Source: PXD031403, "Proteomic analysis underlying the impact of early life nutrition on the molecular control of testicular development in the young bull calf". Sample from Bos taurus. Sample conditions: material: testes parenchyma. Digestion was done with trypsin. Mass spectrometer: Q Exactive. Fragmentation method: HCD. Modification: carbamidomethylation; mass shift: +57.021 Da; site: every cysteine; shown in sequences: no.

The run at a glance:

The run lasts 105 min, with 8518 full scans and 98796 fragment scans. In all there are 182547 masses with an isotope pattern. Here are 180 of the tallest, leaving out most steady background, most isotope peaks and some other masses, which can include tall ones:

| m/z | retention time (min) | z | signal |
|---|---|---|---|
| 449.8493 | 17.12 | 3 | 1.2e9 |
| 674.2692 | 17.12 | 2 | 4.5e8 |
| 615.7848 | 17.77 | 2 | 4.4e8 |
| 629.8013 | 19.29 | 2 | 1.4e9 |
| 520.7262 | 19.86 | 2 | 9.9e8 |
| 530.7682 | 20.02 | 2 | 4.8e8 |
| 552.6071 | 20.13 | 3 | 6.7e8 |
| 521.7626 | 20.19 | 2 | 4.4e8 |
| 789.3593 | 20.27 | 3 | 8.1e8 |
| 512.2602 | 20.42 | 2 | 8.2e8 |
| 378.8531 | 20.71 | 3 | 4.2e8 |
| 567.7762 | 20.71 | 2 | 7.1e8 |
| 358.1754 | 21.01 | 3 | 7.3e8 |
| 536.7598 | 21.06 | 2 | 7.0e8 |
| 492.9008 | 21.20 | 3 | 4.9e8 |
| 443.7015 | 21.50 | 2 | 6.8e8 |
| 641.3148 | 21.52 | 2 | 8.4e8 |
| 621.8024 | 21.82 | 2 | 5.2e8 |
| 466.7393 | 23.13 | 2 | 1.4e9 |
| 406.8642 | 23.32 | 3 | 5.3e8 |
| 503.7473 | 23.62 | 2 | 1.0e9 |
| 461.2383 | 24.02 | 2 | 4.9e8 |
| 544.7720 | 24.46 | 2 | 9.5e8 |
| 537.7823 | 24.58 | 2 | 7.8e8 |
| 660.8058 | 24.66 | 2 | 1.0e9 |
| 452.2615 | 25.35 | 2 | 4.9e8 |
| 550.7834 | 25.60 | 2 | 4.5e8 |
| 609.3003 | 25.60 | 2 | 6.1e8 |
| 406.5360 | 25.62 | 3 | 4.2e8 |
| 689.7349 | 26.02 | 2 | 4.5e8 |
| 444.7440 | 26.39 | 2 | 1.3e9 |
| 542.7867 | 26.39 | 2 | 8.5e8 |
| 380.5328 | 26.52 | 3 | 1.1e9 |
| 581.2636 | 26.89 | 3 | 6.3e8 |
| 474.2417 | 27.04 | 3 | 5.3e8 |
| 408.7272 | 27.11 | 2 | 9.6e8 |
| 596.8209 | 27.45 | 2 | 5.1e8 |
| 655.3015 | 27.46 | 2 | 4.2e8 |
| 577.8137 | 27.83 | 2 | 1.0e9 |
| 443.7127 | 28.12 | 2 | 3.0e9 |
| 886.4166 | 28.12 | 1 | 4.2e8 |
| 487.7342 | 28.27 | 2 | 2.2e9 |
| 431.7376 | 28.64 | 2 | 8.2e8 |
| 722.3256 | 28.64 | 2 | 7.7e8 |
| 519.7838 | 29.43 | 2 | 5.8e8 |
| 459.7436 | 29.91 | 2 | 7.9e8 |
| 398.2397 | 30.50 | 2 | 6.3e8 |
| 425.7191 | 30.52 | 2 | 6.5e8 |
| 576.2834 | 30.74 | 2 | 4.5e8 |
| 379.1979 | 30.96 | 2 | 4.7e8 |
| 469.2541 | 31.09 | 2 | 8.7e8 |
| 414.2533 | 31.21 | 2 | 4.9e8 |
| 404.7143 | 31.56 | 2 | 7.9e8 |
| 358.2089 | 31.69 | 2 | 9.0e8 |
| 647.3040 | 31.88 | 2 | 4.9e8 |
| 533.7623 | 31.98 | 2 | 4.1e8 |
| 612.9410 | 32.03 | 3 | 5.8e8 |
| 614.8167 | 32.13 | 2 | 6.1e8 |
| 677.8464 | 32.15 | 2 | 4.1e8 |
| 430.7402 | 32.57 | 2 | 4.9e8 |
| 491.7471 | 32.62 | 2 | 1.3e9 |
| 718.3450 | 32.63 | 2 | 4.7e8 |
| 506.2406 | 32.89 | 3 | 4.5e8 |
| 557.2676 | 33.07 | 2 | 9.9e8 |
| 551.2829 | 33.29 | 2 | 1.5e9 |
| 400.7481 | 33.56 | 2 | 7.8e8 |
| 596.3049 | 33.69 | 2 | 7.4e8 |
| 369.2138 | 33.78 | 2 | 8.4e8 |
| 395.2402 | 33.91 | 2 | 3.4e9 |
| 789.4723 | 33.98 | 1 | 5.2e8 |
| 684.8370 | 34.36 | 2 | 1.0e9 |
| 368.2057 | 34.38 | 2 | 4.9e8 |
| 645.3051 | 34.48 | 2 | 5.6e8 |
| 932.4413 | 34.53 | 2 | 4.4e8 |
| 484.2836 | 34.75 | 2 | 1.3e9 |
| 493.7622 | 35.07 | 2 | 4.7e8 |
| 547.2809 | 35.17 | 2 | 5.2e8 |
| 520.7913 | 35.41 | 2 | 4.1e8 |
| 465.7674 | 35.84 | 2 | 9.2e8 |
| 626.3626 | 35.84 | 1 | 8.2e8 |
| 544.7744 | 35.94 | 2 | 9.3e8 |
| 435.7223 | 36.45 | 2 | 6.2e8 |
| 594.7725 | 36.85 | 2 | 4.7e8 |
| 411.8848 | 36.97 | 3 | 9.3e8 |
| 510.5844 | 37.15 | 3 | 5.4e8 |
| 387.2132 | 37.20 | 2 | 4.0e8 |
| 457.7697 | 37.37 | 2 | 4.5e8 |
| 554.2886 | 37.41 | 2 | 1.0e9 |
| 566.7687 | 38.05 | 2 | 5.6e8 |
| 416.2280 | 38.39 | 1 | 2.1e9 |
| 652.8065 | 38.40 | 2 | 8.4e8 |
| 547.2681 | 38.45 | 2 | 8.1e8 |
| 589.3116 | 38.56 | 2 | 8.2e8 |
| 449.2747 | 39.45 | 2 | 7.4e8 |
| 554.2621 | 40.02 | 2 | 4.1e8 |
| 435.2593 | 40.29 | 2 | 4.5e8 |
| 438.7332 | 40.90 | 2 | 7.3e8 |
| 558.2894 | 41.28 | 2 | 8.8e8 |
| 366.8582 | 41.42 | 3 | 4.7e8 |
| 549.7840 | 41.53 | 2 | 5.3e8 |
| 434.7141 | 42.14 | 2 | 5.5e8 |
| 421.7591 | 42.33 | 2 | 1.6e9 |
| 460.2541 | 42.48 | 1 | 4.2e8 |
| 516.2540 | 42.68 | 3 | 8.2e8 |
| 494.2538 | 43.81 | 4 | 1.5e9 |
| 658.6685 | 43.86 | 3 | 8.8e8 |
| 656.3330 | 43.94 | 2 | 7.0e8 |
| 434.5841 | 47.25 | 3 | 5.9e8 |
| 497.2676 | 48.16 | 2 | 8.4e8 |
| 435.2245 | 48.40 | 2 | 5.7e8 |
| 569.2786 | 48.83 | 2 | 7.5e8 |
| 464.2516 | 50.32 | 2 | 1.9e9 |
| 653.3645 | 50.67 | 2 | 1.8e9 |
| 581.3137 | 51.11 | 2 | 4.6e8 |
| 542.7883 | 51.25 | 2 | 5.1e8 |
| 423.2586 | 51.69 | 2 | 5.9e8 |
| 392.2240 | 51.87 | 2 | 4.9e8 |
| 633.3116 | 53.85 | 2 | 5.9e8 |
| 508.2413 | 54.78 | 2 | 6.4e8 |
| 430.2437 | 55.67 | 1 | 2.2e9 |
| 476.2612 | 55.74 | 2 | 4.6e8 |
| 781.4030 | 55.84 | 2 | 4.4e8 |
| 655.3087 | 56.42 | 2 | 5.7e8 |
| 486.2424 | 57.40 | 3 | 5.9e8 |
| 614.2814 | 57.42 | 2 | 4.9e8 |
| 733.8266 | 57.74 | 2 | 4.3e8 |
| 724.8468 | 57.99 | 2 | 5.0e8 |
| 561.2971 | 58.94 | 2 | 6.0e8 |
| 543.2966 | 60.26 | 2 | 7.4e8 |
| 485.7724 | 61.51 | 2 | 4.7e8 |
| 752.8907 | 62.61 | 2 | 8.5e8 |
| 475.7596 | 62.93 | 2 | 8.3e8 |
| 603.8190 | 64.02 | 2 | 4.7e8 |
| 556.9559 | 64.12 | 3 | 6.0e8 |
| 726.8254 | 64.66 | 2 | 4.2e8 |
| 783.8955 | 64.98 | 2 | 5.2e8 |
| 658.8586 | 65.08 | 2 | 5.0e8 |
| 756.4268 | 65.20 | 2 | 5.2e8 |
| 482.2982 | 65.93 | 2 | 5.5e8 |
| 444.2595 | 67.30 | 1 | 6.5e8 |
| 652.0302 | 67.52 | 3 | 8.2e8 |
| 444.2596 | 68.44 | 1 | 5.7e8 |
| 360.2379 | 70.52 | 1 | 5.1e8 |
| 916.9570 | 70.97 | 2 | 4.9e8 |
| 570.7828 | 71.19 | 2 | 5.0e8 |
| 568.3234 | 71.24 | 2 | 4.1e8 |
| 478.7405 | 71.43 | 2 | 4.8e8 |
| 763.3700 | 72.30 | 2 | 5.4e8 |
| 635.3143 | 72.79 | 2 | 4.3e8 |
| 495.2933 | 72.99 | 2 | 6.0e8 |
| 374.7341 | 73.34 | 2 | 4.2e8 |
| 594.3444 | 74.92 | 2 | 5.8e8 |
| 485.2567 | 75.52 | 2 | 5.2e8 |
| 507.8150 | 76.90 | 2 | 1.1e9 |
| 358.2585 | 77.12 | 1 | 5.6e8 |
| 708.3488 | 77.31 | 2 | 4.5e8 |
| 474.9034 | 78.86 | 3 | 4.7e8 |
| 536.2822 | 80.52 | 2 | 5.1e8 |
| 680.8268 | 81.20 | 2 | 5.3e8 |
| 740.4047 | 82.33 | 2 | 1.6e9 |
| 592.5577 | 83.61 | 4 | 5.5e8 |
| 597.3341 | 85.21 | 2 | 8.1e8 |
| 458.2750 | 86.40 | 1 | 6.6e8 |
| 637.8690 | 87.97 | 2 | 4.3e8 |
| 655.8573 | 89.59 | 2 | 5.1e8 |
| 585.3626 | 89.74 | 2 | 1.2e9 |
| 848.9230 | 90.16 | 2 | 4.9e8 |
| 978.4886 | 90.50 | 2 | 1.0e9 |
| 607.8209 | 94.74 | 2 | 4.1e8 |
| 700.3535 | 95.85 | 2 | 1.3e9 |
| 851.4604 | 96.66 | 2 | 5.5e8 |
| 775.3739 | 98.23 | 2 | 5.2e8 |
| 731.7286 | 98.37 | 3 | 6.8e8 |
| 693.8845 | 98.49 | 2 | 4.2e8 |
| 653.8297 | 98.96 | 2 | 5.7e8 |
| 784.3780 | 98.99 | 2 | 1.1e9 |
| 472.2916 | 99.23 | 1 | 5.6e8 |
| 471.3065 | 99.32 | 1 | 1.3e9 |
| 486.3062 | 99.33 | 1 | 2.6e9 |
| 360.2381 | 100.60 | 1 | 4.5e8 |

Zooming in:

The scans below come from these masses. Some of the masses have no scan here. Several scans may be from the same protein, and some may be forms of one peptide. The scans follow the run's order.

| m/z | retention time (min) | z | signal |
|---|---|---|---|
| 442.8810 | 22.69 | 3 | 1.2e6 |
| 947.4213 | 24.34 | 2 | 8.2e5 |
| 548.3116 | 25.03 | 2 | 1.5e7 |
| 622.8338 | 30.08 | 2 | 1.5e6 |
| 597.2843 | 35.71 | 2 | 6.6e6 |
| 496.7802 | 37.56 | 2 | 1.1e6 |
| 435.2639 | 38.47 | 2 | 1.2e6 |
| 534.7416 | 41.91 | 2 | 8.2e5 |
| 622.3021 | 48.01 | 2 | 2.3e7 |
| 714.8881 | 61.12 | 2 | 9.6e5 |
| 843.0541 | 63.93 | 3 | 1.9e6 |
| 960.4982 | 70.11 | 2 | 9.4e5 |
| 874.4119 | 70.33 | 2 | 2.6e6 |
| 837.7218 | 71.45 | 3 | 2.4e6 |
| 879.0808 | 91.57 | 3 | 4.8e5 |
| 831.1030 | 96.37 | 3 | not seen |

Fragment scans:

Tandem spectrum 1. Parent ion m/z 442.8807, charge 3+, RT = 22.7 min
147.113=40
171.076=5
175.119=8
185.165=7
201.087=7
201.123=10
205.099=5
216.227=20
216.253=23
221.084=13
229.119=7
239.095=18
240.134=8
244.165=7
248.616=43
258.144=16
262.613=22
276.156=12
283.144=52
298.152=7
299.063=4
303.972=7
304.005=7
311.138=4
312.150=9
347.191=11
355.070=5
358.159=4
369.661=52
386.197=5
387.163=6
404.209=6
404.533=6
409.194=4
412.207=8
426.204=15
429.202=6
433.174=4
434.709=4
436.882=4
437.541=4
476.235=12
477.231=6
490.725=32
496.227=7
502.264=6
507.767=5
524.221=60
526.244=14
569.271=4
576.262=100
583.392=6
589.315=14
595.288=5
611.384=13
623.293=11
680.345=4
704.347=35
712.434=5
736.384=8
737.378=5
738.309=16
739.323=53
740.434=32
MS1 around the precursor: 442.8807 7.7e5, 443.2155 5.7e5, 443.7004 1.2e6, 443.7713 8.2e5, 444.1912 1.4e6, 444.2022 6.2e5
Fragment ions: y1 +K at 147.113, y2 +E at 276.156, y3 +A at 347.191, y4 +E at 476.235, y5 +I at 589.315, y6 +D at 704.347, b3 +DRD at 387.163, b4 +H at 524.221, b4^2+ at 262.613, b5 +V at 623.293, b5^2+ at 312.150, b6 +D at 738.309, b6^2+ at 369.661, b7^2+ +I at 426.204, b8^2+ +E at 490.725, b9^2+ +A at 526.244, y2-H2O at 258.144, a4 at 496.227, prec-H2O^3+ at 436.882, int(DIE) at 358.159, int(RDH) at 409.194, int(DIEA) at 429.202
Plausible peptides:
1) DRDHVDIEAEK (near certain)
From: Bromodomain containing 7 (BRD7, A0A3Q1MKD4)

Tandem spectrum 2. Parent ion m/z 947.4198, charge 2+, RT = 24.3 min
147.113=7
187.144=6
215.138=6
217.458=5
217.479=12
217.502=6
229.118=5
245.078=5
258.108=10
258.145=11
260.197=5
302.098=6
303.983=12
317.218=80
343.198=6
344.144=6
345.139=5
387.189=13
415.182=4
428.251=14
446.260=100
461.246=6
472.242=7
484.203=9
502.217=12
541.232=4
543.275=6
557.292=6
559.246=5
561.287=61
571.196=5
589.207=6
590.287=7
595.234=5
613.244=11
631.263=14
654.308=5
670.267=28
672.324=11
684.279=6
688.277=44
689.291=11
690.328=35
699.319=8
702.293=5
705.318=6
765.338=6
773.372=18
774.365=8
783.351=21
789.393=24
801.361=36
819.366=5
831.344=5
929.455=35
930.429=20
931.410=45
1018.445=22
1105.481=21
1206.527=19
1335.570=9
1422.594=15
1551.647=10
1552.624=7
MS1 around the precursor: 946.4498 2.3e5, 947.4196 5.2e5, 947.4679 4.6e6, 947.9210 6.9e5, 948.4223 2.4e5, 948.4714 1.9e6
Fragment ions: y4 at 461.246, y5 +E at 590.287, y6 +D at 705.318, y8 +PE at 931.410, y9 +S at 1018.445, y10 +S at 1105.481, y11 +T at 1206.527, y12 +E at 1335.570, y13 +S at 1422.594, y14 +E at 1551.647, b2 +TL at 215.138, b3 +Q at 343.198, b4 +E at 472.242, y15-H2O^2+ at 831.344, a2 at 187.144, int(DEG) at 302.098, int(QES) at 345.139
Plausible peptides:
1) TLQESETSSPEDEGQTR (near certain)
From: Bromodomain containing 7 (BRD7, A0A3Q1MKD4)

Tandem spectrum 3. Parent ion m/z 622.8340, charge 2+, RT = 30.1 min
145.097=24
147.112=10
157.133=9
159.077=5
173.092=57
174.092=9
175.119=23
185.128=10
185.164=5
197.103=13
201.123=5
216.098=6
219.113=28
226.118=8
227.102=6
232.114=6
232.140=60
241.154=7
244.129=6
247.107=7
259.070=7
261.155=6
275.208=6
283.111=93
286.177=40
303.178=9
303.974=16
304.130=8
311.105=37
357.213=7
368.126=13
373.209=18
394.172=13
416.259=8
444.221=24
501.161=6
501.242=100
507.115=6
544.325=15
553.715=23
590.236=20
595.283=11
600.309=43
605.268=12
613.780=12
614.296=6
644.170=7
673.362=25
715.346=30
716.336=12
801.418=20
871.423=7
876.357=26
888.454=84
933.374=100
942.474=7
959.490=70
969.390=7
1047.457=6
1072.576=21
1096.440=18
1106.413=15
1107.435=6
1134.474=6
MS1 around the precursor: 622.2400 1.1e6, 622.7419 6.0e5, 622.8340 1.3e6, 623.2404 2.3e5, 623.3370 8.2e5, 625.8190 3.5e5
Fragment ions: y1 +R at 175.119, y2 +Q at 303.178, y3 +L at 416.259, y4 +Q at 544.325, y5 +E at 673.362, y6 +Q at 801.418, y7 +S at 888.454, y8 +A at 959.490, y9 +L at 1072.576, b2 +TA at 173.092, b3 +L at 286.177, b4 +A at 357.213, y7-NH3 at 871.423, a2 at 145.097
Plausible peptides:
1) TALASQEQLQR (near certain)
From: C-type lectin domain family 4 member F (CLEC4F, E1BB63)

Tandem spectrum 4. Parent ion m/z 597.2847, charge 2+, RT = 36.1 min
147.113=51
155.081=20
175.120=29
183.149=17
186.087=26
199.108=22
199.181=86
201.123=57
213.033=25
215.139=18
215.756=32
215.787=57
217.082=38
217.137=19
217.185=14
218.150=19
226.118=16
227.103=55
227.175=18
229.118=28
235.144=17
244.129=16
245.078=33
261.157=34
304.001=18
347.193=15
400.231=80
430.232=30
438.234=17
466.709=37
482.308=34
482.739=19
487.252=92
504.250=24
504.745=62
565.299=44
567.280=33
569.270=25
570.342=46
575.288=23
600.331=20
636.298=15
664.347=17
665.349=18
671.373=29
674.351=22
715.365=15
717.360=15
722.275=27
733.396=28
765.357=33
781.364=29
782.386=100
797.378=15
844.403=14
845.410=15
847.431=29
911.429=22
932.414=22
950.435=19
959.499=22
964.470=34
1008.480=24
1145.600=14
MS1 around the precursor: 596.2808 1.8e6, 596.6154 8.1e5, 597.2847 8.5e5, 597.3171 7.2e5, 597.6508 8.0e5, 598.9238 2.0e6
Fragment ions: y1 +R at 175.120, y3 +PQ at 400.231, y5 +GI at 570.342, y6 +Y at 733.396, y7 +N at 847.431, b2 +DE at 245.078, a2 at 217.082
Plausible peptides:
1) DETNYGIPQR selected as M+1 (very likely)
From: Small ribosomal subunit protein RACK1 (RACK1, P63243)

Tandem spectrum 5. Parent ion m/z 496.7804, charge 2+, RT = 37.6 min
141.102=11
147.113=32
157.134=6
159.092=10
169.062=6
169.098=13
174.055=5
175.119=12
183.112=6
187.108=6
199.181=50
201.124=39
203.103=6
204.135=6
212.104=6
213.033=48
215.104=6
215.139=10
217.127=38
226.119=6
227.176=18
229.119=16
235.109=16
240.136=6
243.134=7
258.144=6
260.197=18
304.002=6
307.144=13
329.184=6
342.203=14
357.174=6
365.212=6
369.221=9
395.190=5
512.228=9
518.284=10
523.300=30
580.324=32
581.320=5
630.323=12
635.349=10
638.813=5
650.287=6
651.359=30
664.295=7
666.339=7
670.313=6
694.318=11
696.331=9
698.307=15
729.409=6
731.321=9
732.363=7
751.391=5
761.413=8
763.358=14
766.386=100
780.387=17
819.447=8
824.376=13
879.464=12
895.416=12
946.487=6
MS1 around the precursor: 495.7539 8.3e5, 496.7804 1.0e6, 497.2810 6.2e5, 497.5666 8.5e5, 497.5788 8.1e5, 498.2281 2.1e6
Fragment ions: y1 +R at 175.119, y3 +PP at 369.221, y5 +PG at 523.300, y6 +G at 580.324, y7 +A at 651.359, y8 +D at 766.386, y9 +L at 879.464, b2 +LL at 227.176, b3 +D at 342.203, a2 at 199.181, int(GPG) at 212.104, int(AGP) at 226.119
Plausible peptides:
1) LLDAGPGPPR (near certain)
From: Anti-Muellerian hormone type-2 receptor (AMHR2, E1BHR7)

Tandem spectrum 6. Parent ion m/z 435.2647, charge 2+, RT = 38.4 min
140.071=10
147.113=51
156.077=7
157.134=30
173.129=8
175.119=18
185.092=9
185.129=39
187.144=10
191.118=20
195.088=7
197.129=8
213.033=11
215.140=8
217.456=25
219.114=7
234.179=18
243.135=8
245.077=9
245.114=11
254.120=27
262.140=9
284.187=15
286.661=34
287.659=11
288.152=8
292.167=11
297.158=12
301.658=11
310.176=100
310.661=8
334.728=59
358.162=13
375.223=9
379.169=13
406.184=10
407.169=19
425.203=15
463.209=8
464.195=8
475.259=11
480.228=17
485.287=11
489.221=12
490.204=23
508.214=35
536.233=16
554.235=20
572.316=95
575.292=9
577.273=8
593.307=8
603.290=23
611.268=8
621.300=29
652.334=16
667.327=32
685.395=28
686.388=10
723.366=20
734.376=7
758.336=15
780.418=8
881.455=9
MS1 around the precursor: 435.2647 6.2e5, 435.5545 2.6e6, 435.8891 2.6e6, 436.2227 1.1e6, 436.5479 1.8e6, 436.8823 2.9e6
Fragment ions: y1 +R at 175.119, y4 +TAQ at 475.259, y5 +P at 572.316, y5^2+ at 286.661, y6 +L at 685.395, b2 +AL at 185.129, a2 at 157.134
Plausible peptides:
1) ALLPTAQR (very likely)
From: t-SNARE domain containing 1 (TSNARE1, A0A3Q1MIK3)

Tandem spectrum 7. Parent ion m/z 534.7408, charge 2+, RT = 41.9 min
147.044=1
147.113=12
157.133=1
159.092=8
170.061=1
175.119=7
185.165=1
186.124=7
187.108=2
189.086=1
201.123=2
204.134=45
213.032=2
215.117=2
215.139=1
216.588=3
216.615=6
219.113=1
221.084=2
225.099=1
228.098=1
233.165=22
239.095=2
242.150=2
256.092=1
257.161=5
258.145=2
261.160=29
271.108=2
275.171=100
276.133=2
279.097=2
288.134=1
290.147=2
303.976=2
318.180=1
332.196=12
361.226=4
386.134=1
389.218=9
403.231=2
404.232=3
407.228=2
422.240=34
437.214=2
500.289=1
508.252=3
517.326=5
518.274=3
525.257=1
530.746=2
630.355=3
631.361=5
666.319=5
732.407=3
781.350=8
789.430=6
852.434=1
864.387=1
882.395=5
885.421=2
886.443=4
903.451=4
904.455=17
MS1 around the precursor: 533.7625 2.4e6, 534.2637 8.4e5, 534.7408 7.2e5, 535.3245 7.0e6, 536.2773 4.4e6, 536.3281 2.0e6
Fragment ions: y1 +R at 175.119, y2 +D at 290.147, y3 +F at 437.214, y4 +A at 508.252, y6 +GT at 666.319, y7 +D at 781.350, y8 +T at 882.395, b2 +WT at 288.134, y8-H2O at 864.387, immonium W at 159.092
Plausible peptides:
1) WTDGTAFDR (very likely)
From: C-type lectin domain family 4 member F (CLEC4F, E1BB63)

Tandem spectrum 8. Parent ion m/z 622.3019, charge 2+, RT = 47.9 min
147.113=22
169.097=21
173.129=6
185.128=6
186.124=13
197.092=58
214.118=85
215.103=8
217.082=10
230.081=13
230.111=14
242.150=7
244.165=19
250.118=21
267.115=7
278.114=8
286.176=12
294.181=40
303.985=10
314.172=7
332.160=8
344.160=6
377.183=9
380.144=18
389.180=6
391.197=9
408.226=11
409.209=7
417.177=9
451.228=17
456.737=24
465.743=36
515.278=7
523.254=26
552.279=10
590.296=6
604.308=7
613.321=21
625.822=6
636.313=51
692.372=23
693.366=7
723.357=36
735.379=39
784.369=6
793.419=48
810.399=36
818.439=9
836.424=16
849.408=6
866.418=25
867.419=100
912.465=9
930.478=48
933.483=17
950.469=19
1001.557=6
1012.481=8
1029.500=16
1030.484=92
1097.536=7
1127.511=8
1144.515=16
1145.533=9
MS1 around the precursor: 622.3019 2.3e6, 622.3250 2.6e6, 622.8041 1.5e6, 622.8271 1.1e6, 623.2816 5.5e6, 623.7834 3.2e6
Fragment ions: y1 +K at 147.113, y2 +F at 294.181, y3 +D at 409.209, y4 +N at 523.254, y7 +SSI at 810.399, y8 +G at 867.419, y9 +Y at 1030.484, b2 +VN at 214.118, b3 +Y at 377.183, y3-H2O at 391.197, y8-H2O at 849.408, y9-H2O at 1012.481, b2-NH3 at 197.092, b4-NH3 at 417.177, a2 at 186.124, int(NY-CO) at 250.118, int(NY) at 278.114
Plausible peptides:
1) VNYGSSINDFK (near certain)
From: Beta-galactosidase (GLB1, Q58D55)
Another precursor seems to contribute: TDYMVGSYGPR [z=2] - b2 at 217.082, b3 at 380.144, y6 at 636.313, y7 at 735.379, y8 at 866.418, y10 at 1144.515

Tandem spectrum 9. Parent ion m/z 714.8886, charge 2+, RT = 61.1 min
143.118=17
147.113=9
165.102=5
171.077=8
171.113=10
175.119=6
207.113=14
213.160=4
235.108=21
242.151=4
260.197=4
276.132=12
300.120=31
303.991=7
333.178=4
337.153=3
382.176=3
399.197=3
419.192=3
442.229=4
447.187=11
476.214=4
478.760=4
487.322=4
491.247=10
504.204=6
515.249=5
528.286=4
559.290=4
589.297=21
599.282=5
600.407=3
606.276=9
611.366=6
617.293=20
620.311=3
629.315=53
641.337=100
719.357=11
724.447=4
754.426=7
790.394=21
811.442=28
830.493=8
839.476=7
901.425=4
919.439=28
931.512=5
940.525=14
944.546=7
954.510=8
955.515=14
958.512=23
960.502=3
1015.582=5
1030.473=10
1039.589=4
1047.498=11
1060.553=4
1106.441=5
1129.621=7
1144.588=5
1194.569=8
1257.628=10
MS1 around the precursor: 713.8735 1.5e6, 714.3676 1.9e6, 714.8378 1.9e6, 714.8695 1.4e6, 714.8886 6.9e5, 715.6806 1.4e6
Fragment ions: y1 +K at 147.113, y2 +L at 260.197, y4 +QV at 487.322, y5 +I at 600.407, y7 +TE at 830.493, y8 +N at 944.546, y9 +A at 1015.582, y10 +N at 1129.621, b2 +GL at 171.113, b6 at 599.282, a2 at 143.118
Plausible peptides:
1) GLENANTEIQVLK (very likely)
From: C-type lectin domain family 4 member F (CLEC4F, E1BB63)
Another precursor seems to contribute: KPTDGASSSNCVTDISHLVR [z=3] - y1 at 175.119, b4 at 442.229, y5 at 611.366, y6 at 724.447, y7 at 839.476, y8 at 940.525, y9 at 1039.589

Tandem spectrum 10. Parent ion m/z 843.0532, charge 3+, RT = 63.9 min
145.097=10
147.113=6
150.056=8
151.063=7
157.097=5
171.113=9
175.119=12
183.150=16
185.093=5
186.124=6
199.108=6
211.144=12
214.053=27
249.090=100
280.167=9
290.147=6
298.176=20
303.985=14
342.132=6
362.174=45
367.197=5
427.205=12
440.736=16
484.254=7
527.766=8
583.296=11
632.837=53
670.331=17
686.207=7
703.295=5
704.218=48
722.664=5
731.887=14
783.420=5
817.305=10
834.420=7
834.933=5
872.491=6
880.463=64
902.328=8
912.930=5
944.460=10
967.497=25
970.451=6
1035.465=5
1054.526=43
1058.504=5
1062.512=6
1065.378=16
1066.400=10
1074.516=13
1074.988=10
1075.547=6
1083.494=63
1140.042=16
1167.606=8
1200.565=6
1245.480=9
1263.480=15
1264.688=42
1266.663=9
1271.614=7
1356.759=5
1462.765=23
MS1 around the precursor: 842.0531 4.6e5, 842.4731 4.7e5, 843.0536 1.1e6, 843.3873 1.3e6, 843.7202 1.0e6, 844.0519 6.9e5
Fragment ions: y1 +R at 175.119, y2 +D at 290.147, y3 +H at 427.205, y5 +GV at 583.296, y6 +S at 670.331, y7 +L at 783.420, y8 +P at 880.463, y8^2+ at 440.736, y9 +S at 967.497, y9^2+ at 484.254, y10 +S at 1054.526, y10^2+ at 527.766, y11 +L at 1167.606, y12^2+ +P at 632.837, y14 +PT at 1462.765, y14^2+ at 731.887, y17^2+ +CSD at 912.930, y18^2+ +D at 970.451, y20^2+ +PE at 1083.494, y20^3+ at 722.664, y21^2+ +L at 1140.042, b2 +TM[+15.9949] at 249.090, b3 +L at 362.174, b6 +PED at 703.295, b9 +CSD at 1065.378, b11 +PT at 1263.480, y20-NH3^2+ at 1074.988, b2-CH4SO at 185.093, b3-CH4SO at 298.176, b11-H2O at 1245.480, int(GV) at 157.097, int(PT-CO) at 171.113, int(LP-CO) at 183.150, int(PT) at 199.108, int(LP) at 211.144, int(PED) at 342.132, int(PEDCSD) at 704.218
Plausible peptides:
1) TM[+15.9949]LPEDCSDPTPLSSPLSGVHDR (near certain)
From: Beta-galactosidase (GLB1, Q58D55)

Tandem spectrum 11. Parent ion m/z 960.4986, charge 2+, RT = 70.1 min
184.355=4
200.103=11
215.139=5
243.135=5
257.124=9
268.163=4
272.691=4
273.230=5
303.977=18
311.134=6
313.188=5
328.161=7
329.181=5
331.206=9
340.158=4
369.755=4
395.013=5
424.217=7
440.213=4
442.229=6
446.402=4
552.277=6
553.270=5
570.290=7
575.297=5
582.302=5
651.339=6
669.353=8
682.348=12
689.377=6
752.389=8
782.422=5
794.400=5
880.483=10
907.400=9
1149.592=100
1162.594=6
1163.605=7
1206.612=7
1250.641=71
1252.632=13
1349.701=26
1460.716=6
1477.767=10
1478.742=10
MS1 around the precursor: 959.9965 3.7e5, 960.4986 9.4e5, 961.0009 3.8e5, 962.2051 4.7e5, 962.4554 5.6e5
Fragment ions: y3 +GVR at 331.206, y6 +STY at 682.348, y8 +VV at 880.483, y11 +PGD at 1149.592, y11^2+ at 575.297, y12 +T at 1250.641, y13 +V at 1349.701, y14 +Q at 1477.767, b2 +EL at 243.135, b4 +AQ at 442.229, b5 +Q at 570.290, b6 +V at 669.353, y14-NH3 at 1460.716, y15-H2O^2+ at 794.400, b4-H2O at 424.217, b5-H2O at 552.277, b5-NH3 at 553.270, b6-H2O at 651.339, b7-H2O at 752.389, a2 at 215.139, int(AQ) at 200.103, int(QQ) at 257.124, int(LAQ) at 313.188, int(AQQ) at 328.161, int(QVT) at 329.181
Plausible peptides:
1) ELAQQVTPGDVVSTYGVR selected as M+1 (very likely)
From: Bromodomain containing 7 (BRD7, A0A3Q1MKD4)

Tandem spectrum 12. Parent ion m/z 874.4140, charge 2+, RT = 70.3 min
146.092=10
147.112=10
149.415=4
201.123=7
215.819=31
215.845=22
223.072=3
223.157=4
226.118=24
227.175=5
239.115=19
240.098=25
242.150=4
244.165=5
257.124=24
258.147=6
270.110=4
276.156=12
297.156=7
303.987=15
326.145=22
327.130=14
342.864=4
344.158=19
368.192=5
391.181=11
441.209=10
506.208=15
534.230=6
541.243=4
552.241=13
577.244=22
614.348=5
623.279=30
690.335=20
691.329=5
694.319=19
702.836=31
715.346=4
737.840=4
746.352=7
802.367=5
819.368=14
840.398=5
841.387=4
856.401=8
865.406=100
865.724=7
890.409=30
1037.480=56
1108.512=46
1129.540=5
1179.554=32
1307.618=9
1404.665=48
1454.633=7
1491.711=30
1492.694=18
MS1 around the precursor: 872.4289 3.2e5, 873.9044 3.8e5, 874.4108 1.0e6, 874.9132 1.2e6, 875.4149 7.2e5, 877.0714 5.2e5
Fragment ions: y1 +K at 147.112, y2 +E at 276.156, y3 +D at 391.181, y4 +D at 506.208, y5 +A at 577.244, y6 +L at 690.335, y7 +E at 819.368, y8 +A at 890.409, y9 +F at 1037.480, y10 +A at 1108.512, y11 +A at 1179.554, y12 +Q at 1307.618, y13 +P at 1404.665, y13^2+ at 702.836, y14 +S at 1491.711, y14^2+ at 746.352, b2 +QQ at 257.124, b3 +S at 344.158, b4 +P at 441.209, y2-H2O at 258.147, y14-NH3^2+ at 737.840, b2-H2O at 239.115, b2-NH3 at 240.098, b3-H2O at 326.145, b3-NH3 at 327.130, b5-NH3 at 552.241, b6-NH3 at 623.279, b7-NH3 at 694.319, b8-H2O at 840.398, b8-NH3 at 841.387, prec-H2O^2+ at 865.406, int(PQ) at 226.118, int(PQA) at 297.156, int(PQAA) at 368.192
Plausible peptides:
1) QQSPQAAFAELADDEK (near certain)
From: t-SNARE domain containing 1 (TSNARE1, A0A3Q1MIK3)

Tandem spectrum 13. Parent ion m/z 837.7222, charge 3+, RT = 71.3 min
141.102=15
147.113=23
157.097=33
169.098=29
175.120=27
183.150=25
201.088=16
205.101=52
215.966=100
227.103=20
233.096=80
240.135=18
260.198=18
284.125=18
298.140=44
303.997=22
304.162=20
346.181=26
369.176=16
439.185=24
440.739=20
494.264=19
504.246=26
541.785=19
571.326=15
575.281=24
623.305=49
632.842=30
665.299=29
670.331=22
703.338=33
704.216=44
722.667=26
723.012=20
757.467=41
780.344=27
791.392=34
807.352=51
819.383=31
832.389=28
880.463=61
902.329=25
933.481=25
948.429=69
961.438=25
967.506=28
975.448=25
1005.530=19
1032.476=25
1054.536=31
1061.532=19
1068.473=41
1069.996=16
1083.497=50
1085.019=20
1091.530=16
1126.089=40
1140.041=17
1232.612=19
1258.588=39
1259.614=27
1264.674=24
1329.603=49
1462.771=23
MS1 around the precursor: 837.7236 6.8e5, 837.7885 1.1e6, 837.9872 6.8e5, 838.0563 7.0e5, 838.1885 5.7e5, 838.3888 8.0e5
Against scan 10, this peptide measures about 15.99 Da lighter. Recurring here: that scan's y8^2+, y9, y10, y12^2+, y14, y20^2+, y20^3+ and y21^2+. Moved by the same mass: that scan's b2 to 233.096, b3 to 346.181.
Fragment ions: y1 +R at 175.120, y6 at 670.331, y8 +PL at 880.463, y8^2+ at 440.739, y9 +S at 967.506, y10 +S at 1054.536, y12 +PL at 1264.674, y12^2+ at 632.842, y14 +PT at 1462.771, y20^2+ at 1083.497, y20^3+ at 722.667, y21^2+ +L at 1140.041, b2 +TM at 233.096, b3 +L at 346.181, y18-H2O^2+ at 961.438, a2 at 205.101
Plausible peptides:
1) TMLPEDCSDPTPLSSPLSGVHDR (very likely)
From: Beta-galactosidase (GLB1, Q58D55)

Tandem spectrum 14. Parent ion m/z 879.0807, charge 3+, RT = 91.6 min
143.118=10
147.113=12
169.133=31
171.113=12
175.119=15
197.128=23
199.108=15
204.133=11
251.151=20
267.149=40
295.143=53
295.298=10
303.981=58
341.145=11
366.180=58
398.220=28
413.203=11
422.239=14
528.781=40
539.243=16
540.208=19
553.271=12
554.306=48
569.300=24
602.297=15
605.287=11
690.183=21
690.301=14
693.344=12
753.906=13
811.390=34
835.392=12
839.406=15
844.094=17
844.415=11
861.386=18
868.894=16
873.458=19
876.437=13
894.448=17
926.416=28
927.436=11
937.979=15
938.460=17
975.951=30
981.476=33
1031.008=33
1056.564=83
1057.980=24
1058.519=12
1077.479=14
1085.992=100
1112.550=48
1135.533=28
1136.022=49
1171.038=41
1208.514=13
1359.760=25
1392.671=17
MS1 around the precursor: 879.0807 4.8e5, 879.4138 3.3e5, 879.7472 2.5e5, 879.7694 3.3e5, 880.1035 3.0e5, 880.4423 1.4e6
Fragment ions: y1 +R at 175.119, y5 at 554.306, y12 at 1392.671, y14^2+ +TQ at 811.390, y15^2+ +D at 868.894, y16^2+ +D at 926.416, y17^2+ +V at 975.951, y19^2+ +GY at 1085.992, y20^2+ +V at 1135.533, y21^2+ +A at 1171.038, b2 +FF at 295.143, b3 +A at 366.180, y19-NH3^2+ at 1077.479, a2 at 267.149
Plausible peptides:
1) FFAVGYVDDTQFARFDSDAPNPR (very likely)
From: Ig-like domain-containing protein (BoLA, F1MZQ5)

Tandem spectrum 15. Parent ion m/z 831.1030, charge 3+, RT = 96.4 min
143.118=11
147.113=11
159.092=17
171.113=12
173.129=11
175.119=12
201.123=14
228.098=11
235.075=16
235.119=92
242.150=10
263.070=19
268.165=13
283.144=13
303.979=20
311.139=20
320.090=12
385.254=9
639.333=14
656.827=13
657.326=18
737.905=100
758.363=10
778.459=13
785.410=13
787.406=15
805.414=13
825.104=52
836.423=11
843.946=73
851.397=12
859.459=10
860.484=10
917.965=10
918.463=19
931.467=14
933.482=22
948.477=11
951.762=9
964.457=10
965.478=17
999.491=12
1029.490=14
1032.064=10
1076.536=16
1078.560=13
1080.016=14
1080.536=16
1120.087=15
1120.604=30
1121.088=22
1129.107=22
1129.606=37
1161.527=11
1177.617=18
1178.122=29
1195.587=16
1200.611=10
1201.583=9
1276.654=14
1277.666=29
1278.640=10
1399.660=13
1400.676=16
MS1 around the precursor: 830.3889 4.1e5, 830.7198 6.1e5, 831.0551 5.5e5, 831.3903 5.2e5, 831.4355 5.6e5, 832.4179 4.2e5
Fragment ions: y1 +R at 175.119, y3 +LP at 385.254, y12^2+ at 737.905, y14^2+ +PD at 843.946, y16^2+ +QD at 965.478, y18^2+ +LL at 1078.560, y19^2+ +T at 1129.107, y20^2+ +P at 1177.617, y20^3+ at 785.410, b2 +HP at 235.119, b7 at 805.414, y19-H2O^2+ at 1120.087, b7-H2O at 787.406, b9-H2O at 999.491, prec-H2O^3+ at 825.104, y19^2+ isotope at 1129.606, y20^2+ isotope at 1178.122
Plausible peptides:
1) HPTLLQDPDLRQFLESSELPR (very likely)
From: Sorting nexin-2 (SNX2, Q2TBW7)

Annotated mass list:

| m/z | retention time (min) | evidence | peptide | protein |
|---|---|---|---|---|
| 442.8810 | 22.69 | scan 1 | DRDHVDIEAEK | BRD7 |
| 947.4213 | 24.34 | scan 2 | TLQESETSSPEDEGQTR | BRD7 |
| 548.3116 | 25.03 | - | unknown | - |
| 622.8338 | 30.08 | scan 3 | TALASQEQLQR | CLEC4F |
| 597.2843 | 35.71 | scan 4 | DETNYGIPQR selected as M+1 | RACK1 |
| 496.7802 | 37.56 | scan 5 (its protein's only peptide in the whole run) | LLDAGPGPPR | AMHR2 (rests on one peptide) |
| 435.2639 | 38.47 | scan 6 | ALLPTAQR | TSNARE1 |
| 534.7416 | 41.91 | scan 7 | WTDGTAFDR | CLEC4F |
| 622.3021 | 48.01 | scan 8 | VNYGSSINDFK | GLB1 |
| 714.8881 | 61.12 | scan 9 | GLENANTEIQVLK | CLEC4F |
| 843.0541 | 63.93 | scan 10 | TM[+15.9949]LPEDCSDPTPLSSPLSGVHDR | GLB1 |
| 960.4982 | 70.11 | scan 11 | ELAQQVTPGDVVSTYGVR selected as M+1 | BRD7 |
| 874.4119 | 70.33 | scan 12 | QQSPQAAFAELADDEK | TSNARE1 |
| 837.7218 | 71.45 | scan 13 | TMLPEDCSDPTPLSSPLSGVHDR | GLB1 |
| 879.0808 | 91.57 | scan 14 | FFAVGYVDDTQFARFDSDAPNPR | BoLA |
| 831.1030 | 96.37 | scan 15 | HPTLLQDPDLRQFLESSELPR | SNX2 |

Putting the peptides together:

- Scans 1, 2 and 11: 3 peptides of Bromodomain containing 7 (BRD7, A0A3Q1MKD4). These scans cover residues 134-144, 516-532 and 636-653 of its 692 residues.
- Scans 3, 7 and 9: 3 peptides of C-type lectin domain family 4 member F (CLEC4F, E1BB63). These scans cover residues 217-229, 449-459 and 539-547 of its 599 residues.
- Scans 6 and 12: 2 peptides of t-SNARE domain containing 1 (TSNARE1, A0A3Q1MIK3). These scans cover residues 348-355 and 359-374 of its 775 residues.
- Scans 8, 10 and 13: 2 peptides of Beta-galactosidase (GLB1, Q58D55). These scans cover residues 419-441 and 482-492 of its 653 residues.